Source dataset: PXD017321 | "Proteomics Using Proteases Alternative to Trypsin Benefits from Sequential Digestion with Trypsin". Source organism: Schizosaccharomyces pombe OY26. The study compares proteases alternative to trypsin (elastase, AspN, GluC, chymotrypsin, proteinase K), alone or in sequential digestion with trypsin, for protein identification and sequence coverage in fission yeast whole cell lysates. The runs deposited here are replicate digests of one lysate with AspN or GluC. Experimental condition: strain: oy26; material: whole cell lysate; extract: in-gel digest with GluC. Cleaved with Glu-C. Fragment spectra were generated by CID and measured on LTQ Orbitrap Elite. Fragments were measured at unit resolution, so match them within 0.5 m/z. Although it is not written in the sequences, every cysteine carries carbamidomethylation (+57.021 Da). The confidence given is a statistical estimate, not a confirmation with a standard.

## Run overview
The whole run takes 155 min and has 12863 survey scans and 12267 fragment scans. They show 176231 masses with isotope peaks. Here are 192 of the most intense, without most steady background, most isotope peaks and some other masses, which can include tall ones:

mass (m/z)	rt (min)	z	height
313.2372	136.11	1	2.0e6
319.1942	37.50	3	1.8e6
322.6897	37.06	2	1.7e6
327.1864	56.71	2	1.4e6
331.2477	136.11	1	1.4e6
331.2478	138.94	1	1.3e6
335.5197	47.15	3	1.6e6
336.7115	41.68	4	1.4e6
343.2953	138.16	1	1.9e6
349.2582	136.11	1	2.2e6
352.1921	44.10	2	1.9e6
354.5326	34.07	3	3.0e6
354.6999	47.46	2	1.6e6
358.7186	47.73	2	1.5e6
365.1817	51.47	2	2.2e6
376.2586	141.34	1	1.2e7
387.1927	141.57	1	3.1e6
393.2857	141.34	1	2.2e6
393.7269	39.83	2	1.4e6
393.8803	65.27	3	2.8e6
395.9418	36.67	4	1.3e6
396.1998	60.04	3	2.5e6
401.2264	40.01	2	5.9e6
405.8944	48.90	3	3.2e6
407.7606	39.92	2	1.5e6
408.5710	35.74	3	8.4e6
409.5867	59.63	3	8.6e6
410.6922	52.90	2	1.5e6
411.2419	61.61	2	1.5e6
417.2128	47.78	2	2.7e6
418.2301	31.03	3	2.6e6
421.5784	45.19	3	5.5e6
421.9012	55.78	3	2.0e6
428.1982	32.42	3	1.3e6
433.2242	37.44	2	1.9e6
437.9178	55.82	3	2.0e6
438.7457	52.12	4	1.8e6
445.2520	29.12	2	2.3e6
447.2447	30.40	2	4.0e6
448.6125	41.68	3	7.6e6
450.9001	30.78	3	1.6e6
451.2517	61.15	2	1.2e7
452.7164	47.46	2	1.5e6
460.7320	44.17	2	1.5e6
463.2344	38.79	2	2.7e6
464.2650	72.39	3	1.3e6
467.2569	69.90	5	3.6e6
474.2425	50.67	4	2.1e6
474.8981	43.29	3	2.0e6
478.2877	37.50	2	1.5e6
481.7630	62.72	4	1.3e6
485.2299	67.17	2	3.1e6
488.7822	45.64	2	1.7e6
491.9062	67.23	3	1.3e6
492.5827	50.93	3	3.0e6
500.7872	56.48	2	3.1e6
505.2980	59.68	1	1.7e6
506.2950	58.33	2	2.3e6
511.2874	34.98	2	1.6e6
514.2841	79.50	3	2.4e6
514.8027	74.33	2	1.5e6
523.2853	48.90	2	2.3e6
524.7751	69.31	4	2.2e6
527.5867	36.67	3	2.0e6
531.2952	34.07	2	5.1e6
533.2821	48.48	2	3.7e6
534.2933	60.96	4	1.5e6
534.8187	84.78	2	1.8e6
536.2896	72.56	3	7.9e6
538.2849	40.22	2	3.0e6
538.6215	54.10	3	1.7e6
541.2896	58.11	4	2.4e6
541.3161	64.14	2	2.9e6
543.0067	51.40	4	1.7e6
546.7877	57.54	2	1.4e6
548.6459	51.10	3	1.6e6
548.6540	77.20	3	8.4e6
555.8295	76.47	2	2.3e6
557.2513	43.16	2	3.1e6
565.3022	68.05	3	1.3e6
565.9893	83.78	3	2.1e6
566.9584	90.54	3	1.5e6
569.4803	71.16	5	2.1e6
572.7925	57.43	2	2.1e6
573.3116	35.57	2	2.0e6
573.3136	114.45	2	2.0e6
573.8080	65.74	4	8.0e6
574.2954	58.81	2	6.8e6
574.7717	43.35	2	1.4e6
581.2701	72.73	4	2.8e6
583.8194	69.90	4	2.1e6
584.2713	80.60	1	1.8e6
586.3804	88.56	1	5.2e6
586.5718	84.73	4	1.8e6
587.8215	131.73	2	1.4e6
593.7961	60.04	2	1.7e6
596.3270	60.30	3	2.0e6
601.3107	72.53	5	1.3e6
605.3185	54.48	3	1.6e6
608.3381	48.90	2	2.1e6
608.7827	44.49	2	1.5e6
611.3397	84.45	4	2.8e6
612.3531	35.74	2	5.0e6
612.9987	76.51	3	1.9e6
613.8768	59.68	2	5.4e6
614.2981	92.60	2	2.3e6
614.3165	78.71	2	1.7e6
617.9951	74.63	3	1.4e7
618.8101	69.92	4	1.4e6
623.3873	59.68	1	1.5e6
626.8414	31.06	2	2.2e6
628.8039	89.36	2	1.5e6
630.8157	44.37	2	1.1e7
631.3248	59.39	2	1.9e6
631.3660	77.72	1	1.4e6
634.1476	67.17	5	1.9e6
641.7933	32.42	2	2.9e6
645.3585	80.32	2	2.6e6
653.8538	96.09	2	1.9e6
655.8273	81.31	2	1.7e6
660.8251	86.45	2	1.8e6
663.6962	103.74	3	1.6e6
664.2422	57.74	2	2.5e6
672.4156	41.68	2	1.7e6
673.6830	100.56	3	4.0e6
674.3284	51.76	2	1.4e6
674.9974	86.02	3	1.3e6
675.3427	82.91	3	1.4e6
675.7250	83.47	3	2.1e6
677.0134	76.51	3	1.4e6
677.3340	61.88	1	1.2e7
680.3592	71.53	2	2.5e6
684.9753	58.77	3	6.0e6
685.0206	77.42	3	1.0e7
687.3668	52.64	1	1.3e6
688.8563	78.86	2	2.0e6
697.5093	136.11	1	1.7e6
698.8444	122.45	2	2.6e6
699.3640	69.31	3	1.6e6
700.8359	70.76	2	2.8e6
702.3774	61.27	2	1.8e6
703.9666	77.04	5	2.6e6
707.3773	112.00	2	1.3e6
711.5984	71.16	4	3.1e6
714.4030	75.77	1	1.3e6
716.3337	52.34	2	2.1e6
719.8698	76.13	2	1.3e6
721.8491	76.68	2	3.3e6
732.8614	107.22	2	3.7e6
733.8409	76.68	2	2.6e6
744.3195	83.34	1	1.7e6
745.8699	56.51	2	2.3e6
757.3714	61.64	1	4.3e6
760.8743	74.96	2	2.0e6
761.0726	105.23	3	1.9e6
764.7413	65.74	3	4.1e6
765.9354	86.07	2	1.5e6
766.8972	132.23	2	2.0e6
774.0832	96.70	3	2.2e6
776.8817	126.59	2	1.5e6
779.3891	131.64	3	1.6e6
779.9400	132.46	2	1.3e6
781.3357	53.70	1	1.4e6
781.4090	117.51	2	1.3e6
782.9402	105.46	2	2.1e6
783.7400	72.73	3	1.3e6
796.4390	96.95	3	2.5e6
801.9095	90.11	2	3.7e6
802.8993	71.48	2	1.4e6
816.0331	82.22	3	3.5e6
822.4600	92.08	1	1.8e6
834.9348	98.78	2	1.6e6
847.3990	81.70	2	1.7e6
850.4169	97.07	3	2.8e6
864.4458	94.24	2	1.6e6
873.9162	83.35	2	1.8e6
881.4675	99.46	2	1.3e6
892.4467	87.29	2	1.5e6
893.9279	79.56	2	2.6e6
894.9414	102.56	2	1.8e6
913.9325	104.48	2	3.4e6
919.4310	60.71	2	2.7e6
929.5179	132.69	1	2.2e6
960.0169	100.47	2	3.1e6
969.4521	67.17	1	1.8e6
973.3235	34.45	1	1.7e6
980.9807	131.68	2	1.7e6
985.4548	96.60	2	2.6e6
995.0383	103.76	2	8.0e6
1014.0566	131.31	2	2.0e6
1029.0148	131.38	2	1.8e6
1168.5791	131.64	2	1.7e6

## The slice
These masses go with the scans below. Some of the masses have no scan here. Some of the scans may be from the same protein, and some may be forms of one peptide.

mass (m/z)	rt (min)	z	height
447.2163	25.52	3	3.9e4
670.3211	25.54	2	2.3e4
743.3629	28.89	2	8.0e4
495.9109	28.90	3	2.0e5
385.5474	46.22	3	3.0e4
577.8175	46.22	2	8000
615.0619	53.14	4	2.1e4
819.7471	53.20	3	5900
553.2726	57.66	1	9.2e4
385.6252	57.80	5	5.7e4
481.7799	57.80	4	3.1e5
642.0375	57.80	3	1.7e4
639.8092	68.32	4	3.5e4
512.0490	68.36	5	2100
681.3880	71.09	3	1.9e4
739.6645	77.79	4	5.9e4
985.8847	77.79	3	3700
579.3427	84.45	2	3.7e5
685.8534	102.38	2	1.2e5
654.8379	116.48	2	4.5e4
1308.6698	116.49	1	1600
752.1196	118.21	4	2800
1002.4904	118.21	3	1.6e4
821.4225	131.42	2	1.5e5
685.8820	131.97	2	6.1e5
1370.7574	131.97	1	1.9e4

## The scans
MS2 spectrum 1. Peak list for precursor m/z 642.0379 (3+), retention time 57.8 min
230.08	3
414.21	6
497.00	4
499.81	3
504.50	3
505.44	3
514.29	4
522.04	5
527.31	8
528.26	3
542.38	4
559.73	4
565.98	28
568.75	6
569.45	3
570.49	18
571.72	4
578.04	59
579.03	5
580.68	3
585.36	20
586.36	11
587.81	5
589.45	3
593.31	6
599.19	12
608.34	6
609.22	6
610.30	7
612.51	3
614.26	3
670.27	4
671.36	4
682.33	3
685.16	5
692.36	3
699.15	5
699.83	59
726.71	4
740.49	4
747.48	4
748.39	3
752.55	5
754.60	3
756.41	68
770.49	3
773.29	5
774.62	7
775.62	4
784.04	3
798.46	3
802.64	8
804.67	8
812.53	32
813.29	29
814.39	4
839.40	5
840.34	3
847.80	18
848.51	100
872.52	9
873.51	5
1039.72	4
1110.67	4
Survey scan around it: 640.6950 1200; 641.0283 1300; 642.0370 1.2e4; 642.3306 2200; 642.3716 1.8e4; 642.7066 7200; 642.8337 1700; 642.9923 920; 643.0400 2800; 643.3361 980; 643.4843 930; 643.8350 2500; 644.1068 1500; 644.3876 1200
Best candidate: TKALLKDLNARDAPLRE
Probability: 99%
Source protein: Sulfate adenylyltransferase (sua1, P78937)
Annotation:
b(2) 230.08
b(4) 414.21
y(4) 514.29
b(5) 527.31
b(5) M+1 528.26
y(15)(3+) 565.98
y(10)(2+) 578.04
y(5) 585.36
y(6)-H2O 682.33
y(12)(2+) 699.83
b(14)(2+) 754.60
y(13)(2+) 756.41
b(7) 770.49
y(14)(2+) 812.53
y(15)(2+) 847.80

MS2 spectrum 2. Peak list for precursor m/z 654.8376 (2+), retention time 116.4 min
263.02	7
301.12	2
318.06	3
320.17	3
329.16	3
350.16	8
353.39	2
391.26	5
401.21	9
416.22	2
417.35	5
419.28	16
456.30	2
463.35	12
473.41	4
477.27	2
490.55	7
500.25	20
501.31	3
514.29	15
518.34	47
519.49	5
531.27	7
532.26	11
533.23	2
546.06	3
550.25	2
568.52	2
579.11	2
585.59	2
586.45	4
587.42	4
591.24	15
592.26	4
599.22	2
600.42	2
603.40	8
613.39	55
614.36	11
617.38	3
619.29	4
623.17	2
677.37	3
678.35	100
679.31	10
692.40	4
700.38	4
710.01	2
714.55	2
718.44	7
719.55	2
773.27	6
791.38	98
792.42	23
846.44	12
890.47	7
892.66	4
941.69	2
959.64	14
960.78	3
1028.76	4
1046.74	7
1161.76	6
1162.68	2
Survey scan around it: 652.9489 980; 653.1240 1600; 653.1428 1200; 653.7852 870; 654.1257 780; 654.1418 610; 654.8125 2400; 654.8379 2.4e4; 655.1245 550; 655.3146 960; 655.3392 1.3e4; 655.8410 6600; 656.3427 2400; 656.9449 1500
Best candidate: VTFAVLSQLSDE
Probability: 99%
Source protein: Sulfate adenylyltransferase (sua1, P78937)
Annotation:
y(2) 263.02
a(3) 320.17
y(3) 350.16
a(4) 391.26
b(4)-H2O 401.21
b(4) 419.28
y(4) 463.35
b(5)-H2O 500.25
b(5) 518.34
b(5) M+1 519.49
y(5) 591.24
y(5) M+1 592.26
a(6) 603.40
b(6)-H2O 613.39
b(6)-H2O M+1 614.36
y(6) 678.35
y(6) M+1 679.31
b(7)-H2O 700.38
b(7) 718.44
b(7) M+1 719.55
y(7) 791.38
y(7) M+1 792.42
b(8) 846.44
y(8) 890.47
b(9) 959.64
b(9) M+1 960.78
b(10) 1046.74
b(11) 1161.76
b(11) M+1 1162.68

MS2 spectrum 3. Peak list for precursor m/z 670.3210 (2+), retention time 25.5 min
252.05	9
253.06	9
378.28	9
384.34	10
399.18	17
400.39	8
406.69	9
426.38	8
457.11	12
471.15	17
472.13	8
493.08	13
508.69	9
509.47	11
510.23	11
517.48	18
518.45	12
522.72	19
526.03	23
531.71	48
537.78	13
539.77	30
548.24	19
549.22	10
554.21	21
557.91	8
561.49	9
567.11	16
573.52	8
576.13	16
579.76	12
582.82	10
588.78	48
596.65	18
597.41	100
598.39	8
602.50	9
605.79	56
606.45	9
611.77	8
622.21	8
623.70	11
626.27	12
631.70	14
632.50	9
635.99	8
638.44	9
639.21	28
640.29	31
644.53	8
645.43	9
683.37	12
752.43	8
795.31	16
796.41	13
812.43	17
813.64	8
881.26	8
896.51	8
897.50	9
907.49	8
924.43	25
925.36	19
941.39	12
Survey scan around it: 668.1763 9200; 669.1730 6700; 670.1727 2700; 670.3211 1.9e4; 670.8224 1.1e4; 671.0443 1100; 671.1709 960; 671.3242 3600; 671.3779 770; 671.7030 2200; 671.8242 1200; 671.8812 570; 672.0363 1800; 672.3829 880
Best candidate: LRRQEEEHNE
Probability: 95%
Source protein: Protein kes1 (kes1, O74178)
Annotation:
b(2)-H2O 252.05
b(2)-NH3 253.06
y(3) 399.18
b(3) 426.38
y(4)-H2O 510.23
b(8)(2+) 539.77
b(4) 554.21
b(5) 683.37
b(6)-NH3 795.31
b(6) 812.43
b(7)-NH3 924.43
b(7) 941.39

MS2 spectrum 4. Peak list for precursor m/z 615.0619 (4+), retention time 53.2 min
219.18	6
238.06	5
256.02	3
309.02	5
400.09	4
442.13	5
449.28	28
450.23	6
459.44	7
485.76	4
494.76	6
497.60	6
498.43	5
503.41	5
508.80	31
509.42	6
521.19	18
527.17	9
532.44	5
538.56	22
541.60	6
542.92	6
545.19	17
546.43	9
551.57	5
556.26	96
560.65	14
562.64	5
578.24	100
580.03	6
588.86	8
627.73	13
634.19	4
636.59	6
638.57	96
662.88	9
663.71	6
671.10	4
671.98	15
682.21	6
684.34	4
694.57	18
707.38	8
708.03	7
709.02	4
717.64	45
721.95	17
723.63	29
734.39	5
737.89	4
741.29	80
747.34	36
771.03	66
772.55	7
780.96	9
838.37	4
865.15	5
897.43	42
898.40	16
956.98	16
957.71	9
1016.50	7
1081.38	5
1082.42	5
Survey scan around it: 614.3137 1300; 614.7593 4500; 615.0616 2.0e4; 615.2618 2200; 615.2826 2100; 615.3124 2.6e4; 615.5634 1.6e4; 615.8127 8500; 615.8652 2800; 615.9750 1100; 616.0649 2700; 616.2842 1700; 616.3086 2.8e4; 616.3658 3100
Best candidate: SHKATSDAVPPAEAKPEPVPASAAE
Probability: 99%
Source protein: Putative monoglyceride lipase (mgl1, O94305)
Annotation:
y(2) 219.18
b(9)(2+) 449.28
y(6)-H2O 527.17
y(6) 545.19
b(19)(3+) 638.57
b(21)(3+) 694.57
b(22)(3+) or y(15)-H2O(2+) 723.63
y(8) 741.29
b(23)(3+) 747.34
b(24)(3+) 771.03
y(16)(2+) 780.96
b(9) 897.43
b(9) M+1 898.40
b(19)(2+) 956.98

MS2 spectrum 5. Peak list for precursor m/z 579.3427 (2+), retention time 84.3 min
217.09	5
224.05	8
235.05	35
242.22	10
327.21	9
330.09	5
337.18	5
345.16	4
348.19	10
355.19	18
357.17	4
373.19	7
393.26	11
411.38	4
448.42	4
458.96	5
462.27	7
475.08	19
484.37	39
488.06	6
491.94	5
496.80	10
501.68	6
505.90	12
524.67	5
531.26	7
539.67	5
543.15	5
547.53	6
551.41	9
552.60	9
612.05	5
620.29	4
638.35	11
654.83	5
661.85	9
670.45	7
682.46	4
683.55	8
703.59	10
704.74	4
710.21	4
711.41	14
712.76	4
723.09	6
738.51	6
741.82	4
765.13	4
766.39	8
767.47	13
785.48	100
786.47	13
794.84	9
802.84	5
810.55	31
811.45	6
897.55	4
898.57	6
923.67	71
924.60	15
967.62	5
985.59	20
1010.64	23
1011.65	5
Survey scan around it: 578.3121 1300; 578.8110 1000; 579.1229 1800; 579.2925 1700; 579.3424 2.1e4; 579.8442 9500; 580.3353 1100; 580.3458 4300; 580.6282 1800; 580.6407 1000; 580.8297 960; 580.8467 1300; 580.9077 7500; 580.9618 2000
Best candidate: ATSLPKIVLSE
Probability: 99%
Source protein: Sulfate adenylyltransferase (sua1, P78937)
Annotation:
y(2)-H2O 217.09
y(2) 235.05
b(3)-H2O 242.22
y(3)-H2O 330.09
y(3) 348.19
b(4)-H2O 355.19
b(4) 373.19
y(7)(2+) 393.26
y(9)-H2O(2+) 484.37
b(10)(2+) 505.90
y(6)-H2O 670.45
b(7) 711.41
y(7)-H2O 767.47
y(7) 785.48
y(7) M+1 786.47
b(8) 810.55
b(8) M+1 811.45
y(8) 898.57
b(9) 923.67
b(9) M+1 924.60
y(9)-H2O 967.62
y(9) 985.59
b(10) 1010.64
b(10) M+1 1011.65

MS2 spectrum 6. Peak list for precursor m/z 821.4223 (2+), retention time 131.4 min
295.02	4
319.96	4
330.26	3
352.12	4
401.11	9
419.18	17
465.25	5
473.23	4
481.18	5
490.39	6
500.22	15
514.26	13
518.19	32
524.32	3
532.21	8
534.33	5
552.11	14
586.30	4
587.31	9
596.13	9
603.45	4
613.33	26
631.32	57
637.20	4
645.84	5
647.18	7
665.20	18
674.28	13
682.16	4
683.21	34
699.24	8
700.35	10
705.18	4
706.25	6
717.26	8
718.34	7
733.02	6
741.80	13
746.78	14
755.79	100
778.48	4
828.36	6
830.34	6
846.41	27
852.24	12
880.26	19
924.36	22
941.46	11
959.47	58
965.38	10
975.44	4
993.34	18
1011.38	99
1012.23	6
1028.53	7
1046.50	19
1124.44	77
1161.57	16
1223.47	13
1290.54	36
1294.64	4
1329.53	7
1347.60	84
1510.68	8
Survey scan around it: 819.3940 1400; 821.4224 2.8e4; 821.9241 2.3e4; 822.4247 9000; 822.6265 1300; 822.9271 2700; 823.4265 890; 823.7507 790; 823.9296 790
Compared with scan 2, this peptide measures about 333.17 Da heavier. The peaks in common include that scan's b(4), b(5), b(7), b(8), b(9), b(10) and b(11). Moved by the same mass: that scan's y(2) to 596.13 (y(5) here), y(3) to 683.21 (y(6) here), y(5) to 924.36 (y(8) here), y(6) to 1011.38 (y(9) here), y(7) to 1124.44 (y(10) here).
Best candidate: VTFAVLSQLSDEGYL
Probability: 99%
Source protein: Sulfate adenylyltransferase (sua1, P78937)
Annotation:
y(2) 295.02
y(3) 352.12
b(4)-H2O 401.11
b(4) 419.18
y(4) 481.18
b(5)-H2O 500.22
b(5) 518.19
y(5) 596.13
a(6) 603.45
b(6)-H2O 613.33
b(6) 631.32
y(6)-H2O 665.20
y(6) 683.21
b(7)-H2O 700.35
b(7) 718.34
b(8)-H2O 828.36
b(8) 846.41
y(8) 924.36
b(9)-H2O 941.46
b(9) 959.47
y(9)-H2O 993.34
y(9) 1011.38
y(9) M+1 1012.23
b(10)-H2O 1028.53
b(10) 1046.50
y(10) 1124.44
b(11) 1161.57
y(11) 1223.47
b(12) 1290.54
y(12) 1294.64
b(13)-H2O 1329.53
b(13) 1347.60
b(14) 1510.68

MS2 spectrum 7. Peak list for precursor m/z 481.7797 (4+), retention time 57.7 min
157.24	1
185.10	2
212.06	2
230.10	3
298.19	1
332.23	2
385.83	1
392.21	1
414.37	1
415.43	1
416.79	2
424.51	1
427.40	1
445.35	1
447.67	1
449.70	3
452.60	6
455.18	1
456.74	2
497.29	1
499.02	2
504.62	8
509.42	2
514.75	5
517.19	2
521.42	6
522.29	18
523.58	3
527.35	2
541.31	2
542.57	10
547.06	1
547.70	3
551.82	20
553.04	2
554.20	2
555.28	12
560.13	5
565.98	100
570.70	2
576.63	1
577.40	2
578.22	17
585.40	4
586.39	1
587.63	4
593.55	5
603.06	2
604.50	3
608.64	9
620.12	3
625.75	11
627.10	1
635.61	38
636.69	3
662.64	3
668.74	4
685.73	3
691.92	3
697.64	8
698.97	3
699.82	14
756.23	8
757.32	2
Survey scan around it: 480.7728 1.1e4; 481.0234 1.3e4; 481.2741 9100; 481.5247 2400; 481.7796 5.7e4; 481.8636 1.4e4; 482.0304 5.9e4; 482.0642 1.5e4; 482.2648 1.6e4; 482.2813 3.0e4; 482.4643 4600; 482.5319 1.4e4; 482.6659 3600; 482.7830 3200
Same neutral mass as scan 1, in a different charge state and at about the same time. Shared peaks include scan 1's b(2), b(5), y(5), y(10)(2+), y(12)(2+), y(13)(2+) and y(15)(3+).
Best candidate: TKALLKDLNARDAPLRE
Probability: 99%
Source protein: Sulfate adenylyltransferase (sua1, P78937)
Annotation:
b(2) 230.10
b(5)-H2O 509.42
y(9)(2+) 521.42
b(5) 527.35
y(15)(3+) 565.98
y(10)(2+) 578.22
y(5) 585.40
y(5) M+1 586.39
y(16)(3+) 608.64
y(11)(2+) 635.61
y(12)(2+) 699.82
y(13)(2+) 756.23

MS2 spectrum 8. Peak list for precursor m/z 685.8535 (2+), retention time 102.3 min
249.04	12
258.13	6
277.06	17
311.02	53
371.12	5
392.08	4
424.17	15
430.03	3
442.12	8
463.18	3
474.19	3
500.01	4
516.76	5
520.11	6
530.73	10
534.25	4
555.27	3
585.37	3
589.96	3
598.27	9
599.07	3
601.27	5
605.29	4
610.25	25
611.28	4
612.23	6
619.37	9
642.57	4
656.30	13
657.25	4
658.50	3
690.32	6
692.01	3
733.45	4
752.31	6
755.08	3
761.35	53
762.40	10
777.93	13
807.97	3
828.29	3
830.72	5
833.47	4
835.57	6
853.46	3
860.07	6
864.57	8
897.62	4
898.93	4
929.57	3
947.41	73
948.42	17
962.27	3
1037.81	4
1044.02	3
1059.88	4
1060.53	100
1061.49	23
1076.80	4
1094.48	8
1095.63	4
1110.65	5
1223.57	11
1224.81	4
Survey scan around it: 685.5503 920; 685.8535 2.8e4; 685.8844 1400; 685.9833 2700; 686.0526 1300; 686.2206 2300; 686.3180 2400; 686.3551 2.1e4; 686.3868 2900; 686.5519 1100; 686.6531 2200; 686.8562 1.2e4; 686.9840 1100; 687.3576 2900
Best candidate: YLDKVAAWIYE
Probability: 99%
Source protein: Putative monoglyceride lipase (mgl1, O94305)
Annotation:
a(2) 249.04
b(2) 277.06
y(2) 311.02
b(3) 392.08
y(3) 424.17
b(4) 520.11
b(9)(2+) 530.73
b(5)-H2O 601.27
y(4) 610.25
y(4) M+1 611.28
b(5) 619.37
b(6) 690.32
y(6) 752.31
b(7) 761.35
b(7) M+1 762.40
b(8) 947.41
b(8) M+1 948.42
b(9) 1060.53
b(9) M+1 1061.49
y(9) 1094.48
y(9) M+1 1095.63
b(10) 1223.57

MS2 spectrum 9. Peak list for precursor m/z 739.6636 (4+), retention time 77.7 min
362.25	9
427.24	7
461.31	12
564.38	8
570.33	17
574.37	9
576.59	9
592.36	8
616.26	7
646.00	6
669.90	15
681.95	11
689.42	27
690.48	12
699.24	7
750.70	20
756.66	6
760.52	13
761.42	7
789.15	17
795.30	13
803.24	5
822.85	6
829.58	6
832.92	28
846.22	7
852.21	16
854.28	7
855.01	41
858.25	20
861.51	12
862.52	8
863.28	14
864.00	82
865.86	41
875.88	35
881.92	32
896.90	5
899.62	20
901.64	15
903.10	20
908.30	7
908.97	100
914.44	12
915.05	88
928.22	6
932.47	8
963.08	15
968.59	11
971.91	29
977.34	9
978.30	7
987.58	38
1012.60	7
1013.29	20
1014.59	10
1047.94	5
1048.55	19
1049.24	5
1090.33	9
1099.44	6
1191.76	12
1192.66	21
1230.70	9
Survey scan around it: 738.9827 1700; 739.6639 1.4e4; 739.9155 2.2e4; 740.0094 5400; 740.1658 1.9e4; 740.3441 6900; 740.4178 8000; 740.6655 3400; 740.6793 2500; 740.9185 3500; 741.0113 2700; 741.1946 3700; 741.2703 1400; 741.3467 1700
Best candidate: TIVASTTKVISEPAPRVTTAATADIVTNK
Probability: 99%
Source protein: Putative monoglyceride lipase (mgl1, O94305)
Annotation:
y(3) 362.25
y(4) 461.31
y(5) 574.37
y(6) 689.42
y(6) M+1 690.48
y(7) 760.52
y(7) M+1 761.42
y(8) 861.51
y(8) M+1 862.52
y(17)(2+) 863.28
b(26)(3+) 865.86
b(17)(2+) 875.88
y(26)(3+) 881.92
b(9) 901.64
y(18)(2+) 928.22
y(9) 932.47
y(19)(2+) 971.91
b(19)(2+) 977.34
b(20)(2+) 1012.60
b(10) 1014.59
b(21)(2+) 1048.55
b(24)(2+) 1191.76
y(23)(2+) 1192.66
b(12) 1230.70

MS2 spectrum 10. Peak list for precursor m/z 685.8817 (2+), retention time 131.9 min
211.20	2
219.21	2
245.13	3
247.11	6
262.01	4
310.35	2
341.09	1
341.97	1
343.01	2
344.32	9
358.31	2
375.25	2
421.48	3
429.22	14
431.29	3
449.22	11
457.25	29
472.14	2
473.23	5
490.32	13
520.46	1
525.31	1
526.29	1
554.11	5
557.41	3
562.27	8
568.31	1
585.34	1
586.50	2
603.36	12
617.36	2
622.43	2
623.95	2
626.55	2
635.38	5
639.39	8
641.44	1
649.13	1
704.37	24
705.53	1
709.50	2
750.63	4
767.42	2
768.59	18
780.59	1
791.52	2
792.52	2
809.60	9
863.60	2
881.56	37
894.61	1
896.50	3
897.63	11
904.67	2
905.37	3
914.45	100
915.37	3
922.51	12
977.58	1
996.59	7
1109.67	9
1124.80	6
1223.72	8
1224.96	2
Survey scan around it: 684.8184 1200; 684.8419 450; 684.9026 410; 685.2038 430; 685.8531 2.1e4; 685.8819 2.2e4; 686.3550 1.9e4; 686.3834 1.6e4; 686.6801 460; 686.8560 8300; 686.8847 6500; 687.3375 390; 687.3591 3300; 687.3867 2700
Best candidate: VFPIPITLDLNE
Probability: 99%
Source protein: Sulfate adenylyltransferase (sua1, P78937)
Annotation:
y(2)-NH3 245.13
b(2) 247.11
y(2) 262.01
b(3) 344.32
y(3)-NH3 358.31
y(3) 375.25
a(4) 429.22
b(4) 457.25
y(4)-NH3 473.23
y(4) 490.32
y(5) 603.36
a(6) 639.39
y(6) 704.37
y(6) M+1 705.53
b(7) 768.59
b(8)-H2O 863.60
b(8) 881.56
y(8)-H2O 896.50
y(8) 914.45
y(8) M+1 915.37
b(9) 996.59
b(10) 1109.67
b(11) 1223.72

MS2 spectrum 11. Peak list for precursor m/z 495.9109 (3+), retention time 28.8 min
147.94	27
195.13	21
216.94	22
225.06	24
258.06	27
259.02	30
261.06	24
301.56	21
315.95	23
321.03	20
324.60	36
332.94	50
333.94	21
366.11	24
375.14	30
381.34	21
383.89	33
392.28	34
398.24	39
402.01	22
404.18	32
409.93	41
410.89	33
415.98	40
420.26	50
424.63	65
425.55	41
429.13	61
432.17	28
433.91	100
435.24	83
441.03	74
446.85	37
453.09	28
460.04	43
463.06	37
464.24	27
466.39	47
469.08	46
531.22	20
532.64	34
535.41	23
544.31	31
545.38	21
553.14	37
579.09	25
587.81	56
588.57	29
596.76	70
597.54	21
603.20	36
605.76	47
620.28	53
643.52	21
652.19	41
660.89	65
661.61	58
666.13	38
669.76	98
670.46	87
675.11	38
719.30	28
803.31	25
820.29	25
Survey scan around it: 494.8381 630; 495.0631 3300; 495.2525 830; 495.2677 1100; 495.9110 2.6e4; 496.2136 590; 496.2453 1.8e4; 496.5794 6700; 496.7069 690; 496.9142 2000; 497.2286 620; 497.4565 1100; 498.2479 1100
Best candidate: HSKPSETVKSEQE
Probability: 99%
Source protein: Putative monoglyceride lipase (mgl1, O94305)
Annotation:
y(1) 147.94
b(2) 225.06
y(2)-H2O 258.06
b(7)-H2O(2+) 375.14
b(4)-H2O 432.17
b(8)(2+) 433.91
b(11)(2+) 605.76
y(5) 620.28
b(12)(2+) 669.76
y(12)(2+) 675.11
y(6) 719.30
y(7) 820.29

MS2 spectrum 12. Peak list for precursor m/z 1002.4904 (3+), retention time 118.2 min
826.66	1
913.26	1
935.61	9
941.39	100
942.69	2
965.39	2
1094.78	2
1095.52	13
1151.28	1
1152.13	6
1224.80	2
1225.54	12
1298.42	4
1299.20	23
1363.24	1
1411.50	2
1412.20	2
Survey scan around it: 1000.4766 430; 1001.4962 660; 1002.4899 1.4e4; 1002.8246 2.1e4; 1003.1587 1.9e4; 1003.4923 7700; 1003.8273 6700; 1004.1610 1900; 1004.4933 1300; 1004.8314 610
Best candidate: LAPQFFLPLLITHGTDDNVTCSDSSKE
Probability: 90%
Source protein: Putative monoglyceride lipase (mgl1, O94305)
Annotation:
y(25)(3+) 941.39
y(20)(2+) 1094.78
y(22)(2+) 1225.54
y(23)(2+) 1298.42

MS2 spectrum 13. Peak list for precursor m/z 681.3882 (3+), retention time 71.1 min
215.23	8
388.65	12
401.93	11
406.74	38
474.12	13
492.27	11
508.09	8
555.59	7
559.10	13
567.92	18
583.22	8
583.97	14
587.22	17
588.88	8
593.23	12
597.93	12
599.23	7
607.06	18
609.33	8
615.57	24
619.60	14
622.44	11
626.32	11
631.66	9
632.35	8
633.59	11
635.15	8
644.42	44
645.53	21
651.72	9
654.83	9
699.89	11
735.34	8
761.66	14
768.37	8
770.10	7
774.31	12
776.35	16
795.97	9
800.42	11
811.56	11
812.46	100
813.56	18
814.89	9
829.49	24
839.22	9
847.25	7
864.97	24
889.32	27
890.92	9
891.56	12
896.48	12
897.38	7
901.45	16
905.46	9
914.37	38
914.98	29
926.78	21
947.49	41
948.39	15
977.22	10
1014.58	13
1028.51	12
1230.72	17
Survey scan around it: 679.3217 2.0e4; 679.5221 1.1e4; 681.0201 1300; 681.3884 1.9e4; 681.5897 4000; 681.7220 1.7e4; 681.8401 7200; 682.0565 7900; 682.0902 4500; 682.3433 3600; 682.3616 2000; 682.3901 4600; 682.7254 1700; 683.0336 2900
Relative to scan 9, the neutral mass is about 913.48 Da lighter. The peaks in common include scan 9's b(9), b(10), b(12) and b(19)(2+). Moved by the same mass, divided by the ion's charge: that scan's y(17)(2+) to 406.74 (y(8)(2+) here).
Best candidate: TIVASTTKVISEPAPRVTTA
Probability: 99%
Source protein: Putative monoglyceride lipase (mgl1, O94305)
Annotation:
b(2) 215.23
b(8)(2+) 401.93
y(8)(2+) 406.74
b(10)(2+) 508.09
b(12)-H2O(2+) 607.06
y(6)-H2O 626.32
y(6) 644.42
y(6) M+1 645.53
b(14)(2+) 699.89
y(14)(2+) 735.34
y(8) 812.46
y(8) M+1 813.56
y(16)(2+) 829.49
y(17)(2+) 864.97
b(9) 901.45
y(18)(2+) 914.37
b(18)(2+) 926.78
b(19)(2+) 977.22
b(10) 1014.58
y(10) 1028.51
b(12) 1230.72

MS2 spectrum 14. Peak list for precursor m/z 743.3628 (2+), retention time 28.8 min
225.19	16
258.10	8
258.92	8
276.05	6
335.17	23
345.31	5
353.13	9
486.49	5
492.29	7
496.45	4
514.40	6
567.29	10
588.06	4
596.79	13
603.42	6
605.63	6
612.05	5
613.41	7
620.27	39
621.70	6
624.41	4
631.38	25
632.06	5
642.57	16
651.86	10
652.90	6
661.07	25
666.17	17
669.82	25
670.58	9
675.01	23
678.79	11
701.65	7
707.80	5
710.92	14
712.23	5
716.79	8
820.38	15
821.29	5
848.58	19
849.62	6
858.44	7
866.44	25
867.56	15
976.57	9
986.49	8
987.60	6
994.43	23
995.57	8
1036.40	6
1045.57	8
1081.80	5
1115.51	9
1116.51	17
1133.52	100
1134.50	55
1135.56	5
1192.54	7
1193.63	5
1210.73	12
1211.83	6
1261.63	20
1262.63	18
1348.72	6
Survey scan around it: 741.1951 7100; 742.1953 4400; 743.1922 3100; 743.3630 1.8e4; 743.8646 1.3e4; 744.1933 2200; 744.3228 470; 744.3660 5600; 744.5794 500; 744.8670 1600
Same neutral mass as scan 11, at another charge and at about the same time. Shared peaks include that scan's b(2), b(12)(2+), y(5), y(7) and y(12)(2+).
Best candidate: HSKPSETVKSEQE
Probability: 99%
Source protein: Putative monoglyceride lipase (mgl1, O94305)
Annotation:
b(2) 225.19
y(2)-H2O 258.10
y(2) 276.05
b(3)-H2O 335.17
b(3) 353.13
y(4) 492.29
y(10)(2+) 567.29
y(5) 620.27
y(11)(2+) 631.38
b(6) or y(12)-H2O(2+) 666.17
b(12)(2+) 669.82
y(12)(2+) 675.01
y(7) 820.38
y(7) M+1 821.29
b(8) 866.44
b(8) M+1 867.56
b(9)-H2O 976.57
b(9) 994.43
b(9) M+1 995.57
y(9) 1036.40
y(10)-H2O 1115.51
y(10)-NH3 1116.51
y(10) 1133.52
y(10) M+1 1134.50
b(11)-H2O 1192.54
b(11) 1210.73
b(11) M+1 1211.83
y(11) 1261.63
y(11) M+1 1262.63
y(12) 1348.72

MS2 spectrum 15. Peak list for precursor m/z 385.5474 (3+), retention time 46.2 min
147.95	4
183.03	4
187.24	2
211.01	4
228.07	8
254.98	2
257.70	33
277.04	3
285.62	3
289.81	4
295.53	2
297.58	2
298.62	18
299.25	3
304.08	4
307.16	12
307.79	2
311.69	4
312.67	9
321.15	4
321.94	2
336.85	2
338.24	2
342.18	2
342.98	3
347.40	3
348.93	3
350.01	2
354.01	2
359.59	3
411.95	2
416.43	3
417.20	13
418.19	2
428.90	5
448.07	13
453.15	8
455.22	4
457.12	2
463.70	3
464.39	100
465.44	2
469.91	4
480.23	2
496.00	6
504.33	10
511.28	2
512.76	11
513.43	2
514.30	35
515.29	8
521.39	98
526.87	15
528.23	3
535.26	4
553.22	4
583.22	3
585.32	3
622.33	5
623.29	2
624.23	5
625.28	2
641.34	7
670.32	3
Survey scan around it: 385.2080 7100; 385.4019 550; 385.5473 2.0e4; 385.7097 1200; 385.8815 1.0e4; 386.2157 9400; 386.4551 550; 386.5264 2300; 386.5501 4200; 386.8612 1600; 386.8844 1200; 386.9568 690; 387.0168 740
Best candidate: LNARDAPLRE
Probability: 99%
Source protein: Sulfate adenylyltransferase (sua1, P78937)
Annotation:
y(1) 147.95
b(2)-NH3 211.01
b(2) 228.07
y(4)(2+) 257.70
b(5)(2+) 285.62
y(2) 304.08
b(6)(2+) 321.15
y(3) 417.20
y(3) M+1 418.19
b(4) 455.22
y(8)(2+) 464.39
b(9)(2+) 504.33
y(9)-NH3(2+) or y(9)-H2O(2+) 512.76
y(4) 514.30
y(4) M+1 515.29
y(9)(2+) 521.39
y(5) 585.32
b(6) 641.34

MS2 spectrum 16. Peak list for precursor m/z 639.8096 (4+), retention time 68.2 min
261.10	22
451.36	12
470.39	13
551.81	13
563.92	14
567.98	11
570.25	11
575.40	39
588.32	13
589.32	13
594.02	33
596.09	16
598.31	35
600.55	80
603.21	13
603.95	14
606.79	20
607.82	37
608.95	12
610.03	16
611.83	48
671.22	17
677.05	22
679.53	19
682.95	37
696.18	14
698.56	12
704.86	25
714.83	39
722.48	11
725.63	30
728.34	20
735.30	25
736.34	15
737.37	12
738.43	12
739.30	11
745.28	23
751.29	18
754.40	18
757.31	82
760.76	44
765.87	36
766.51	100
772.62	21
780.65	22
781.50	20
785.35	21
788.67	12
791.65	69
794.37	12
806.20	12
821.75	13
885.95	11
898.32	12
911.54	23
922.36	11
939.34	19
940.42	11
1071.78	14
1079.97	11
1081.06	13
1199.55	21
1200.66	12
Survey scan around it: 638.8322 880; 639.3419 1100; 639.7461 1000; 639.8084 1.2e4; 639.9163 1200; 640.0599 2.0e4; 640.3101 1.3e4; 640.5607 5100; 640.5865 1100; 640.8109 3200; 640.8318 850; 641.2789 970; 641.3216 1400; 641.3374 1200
Best candidate: NAGTKDKTYQSYPGFYHSLHIE
Probability: 90%
Source protein: Putative monoglyceride lipase (mgl1, O94305)
Annotation:
y(2) 261.10
y(9)(2+) 551.81
b(6)-NH3 570.25
y(5) 598.31
y(10)(2+) 600.55
b(12)(2+) 679.53
b(18)(3+) 682.95
y(12)(2+) 725.63
b(13)(2+) 728.34
y(6) 735.30
y(6) M+1 736.34
y(7) 898.32
b(16)(2+) 911.54
b(19)(2+) 1079.97
y(10) 1199.55
y(10) M+1 1200.66

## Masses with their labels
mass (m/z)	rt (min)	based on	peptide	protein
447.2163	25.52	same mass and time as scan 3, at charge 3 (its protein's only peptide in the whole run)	LRRQEEEHNE	kes1 (rests on one peptide)
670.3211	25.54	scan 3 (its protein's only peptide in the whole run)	LRRQEEEHNE	kes1 (rests on one peptide)
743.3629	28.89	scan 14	HSKPSETVKSEQE	mgl1
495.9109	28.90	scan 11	HSKPSETVKSEQE	mgl1
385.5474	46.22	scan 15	LNARDAPLRE	sua1
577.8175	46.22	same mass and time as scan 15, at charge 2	LNARDAPLRE	sua1
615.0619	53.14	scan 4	SHKATSDAVPPAEAKPEPVPASAAE	mgl1
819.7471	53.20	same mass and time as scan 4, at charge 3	SHKATSDAVPPAEAKPEPVPASAAE	mgl1
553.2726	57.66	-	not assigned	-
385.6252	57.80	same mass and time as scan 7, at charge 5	TKALLKDLNARDAPLRE	sua1
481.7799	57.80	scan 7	TKALLKDLNARDAPLRE	sua1
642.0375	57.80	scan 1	TKALLKDLNARDAPLRE	sua1
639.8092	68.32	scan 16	NAGTKDKTYQSYPGFYHSLHIE	mgl1
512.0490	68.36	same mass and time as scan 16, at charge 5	NAGTKDKTYQSYPGFYHSLHIE	mgl1
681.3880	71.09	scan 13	TIVASTTKVISEPAPRVTTA	mgl1
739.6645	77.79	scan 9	TIVASTTKVISEPAPRVTTAATADIVTNK	mgl1
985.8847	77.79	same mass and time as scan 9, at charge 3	TIVASTTKVISEPAPRVTTAATADIVTNK	mgl1
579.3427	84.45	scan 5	ATSLPKIVLSE	sua1
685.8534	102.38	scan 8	YLDKVAAWIYE	mgl1
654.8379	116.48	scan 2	VTFAVLSQLSDE	sua1
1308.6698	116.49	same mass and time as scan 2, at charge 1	VTFAVLSQLSDE	sua1
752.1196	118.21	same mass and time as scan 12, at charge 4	LAPQFFLPLLITHGTDDNVTCSDSSKE	mgl1
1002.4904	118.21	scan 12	LAPQFFLPLLITHGTDDNVTCSDSSKE	mgl1
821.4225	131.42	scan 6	VTFAVLSQLSDEGYL	sua1
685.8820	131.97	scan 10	VFPIPITLDLNE	sua1
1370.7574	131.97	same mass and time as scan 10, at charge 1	VFPIPITLDLNE	sua1

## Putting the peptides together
- Scans 1, 2, 5, 6, 7, 10 and 15: 6 peptides of Sulfate adenylyltransferase (sua1, P78937). These scans cover residues 2-18, 24-34, 74-85 and 476-490 of its 490 residues.
- Scans 4, 8, 9, 11, 12, 13, 14 and 16: 7 peptides of Putative monoglyceride lipase (mgl1, O94305). These scans cover residues 203-229, 233-254, 262-285, 313-337 and 350-378 of its 378 residues.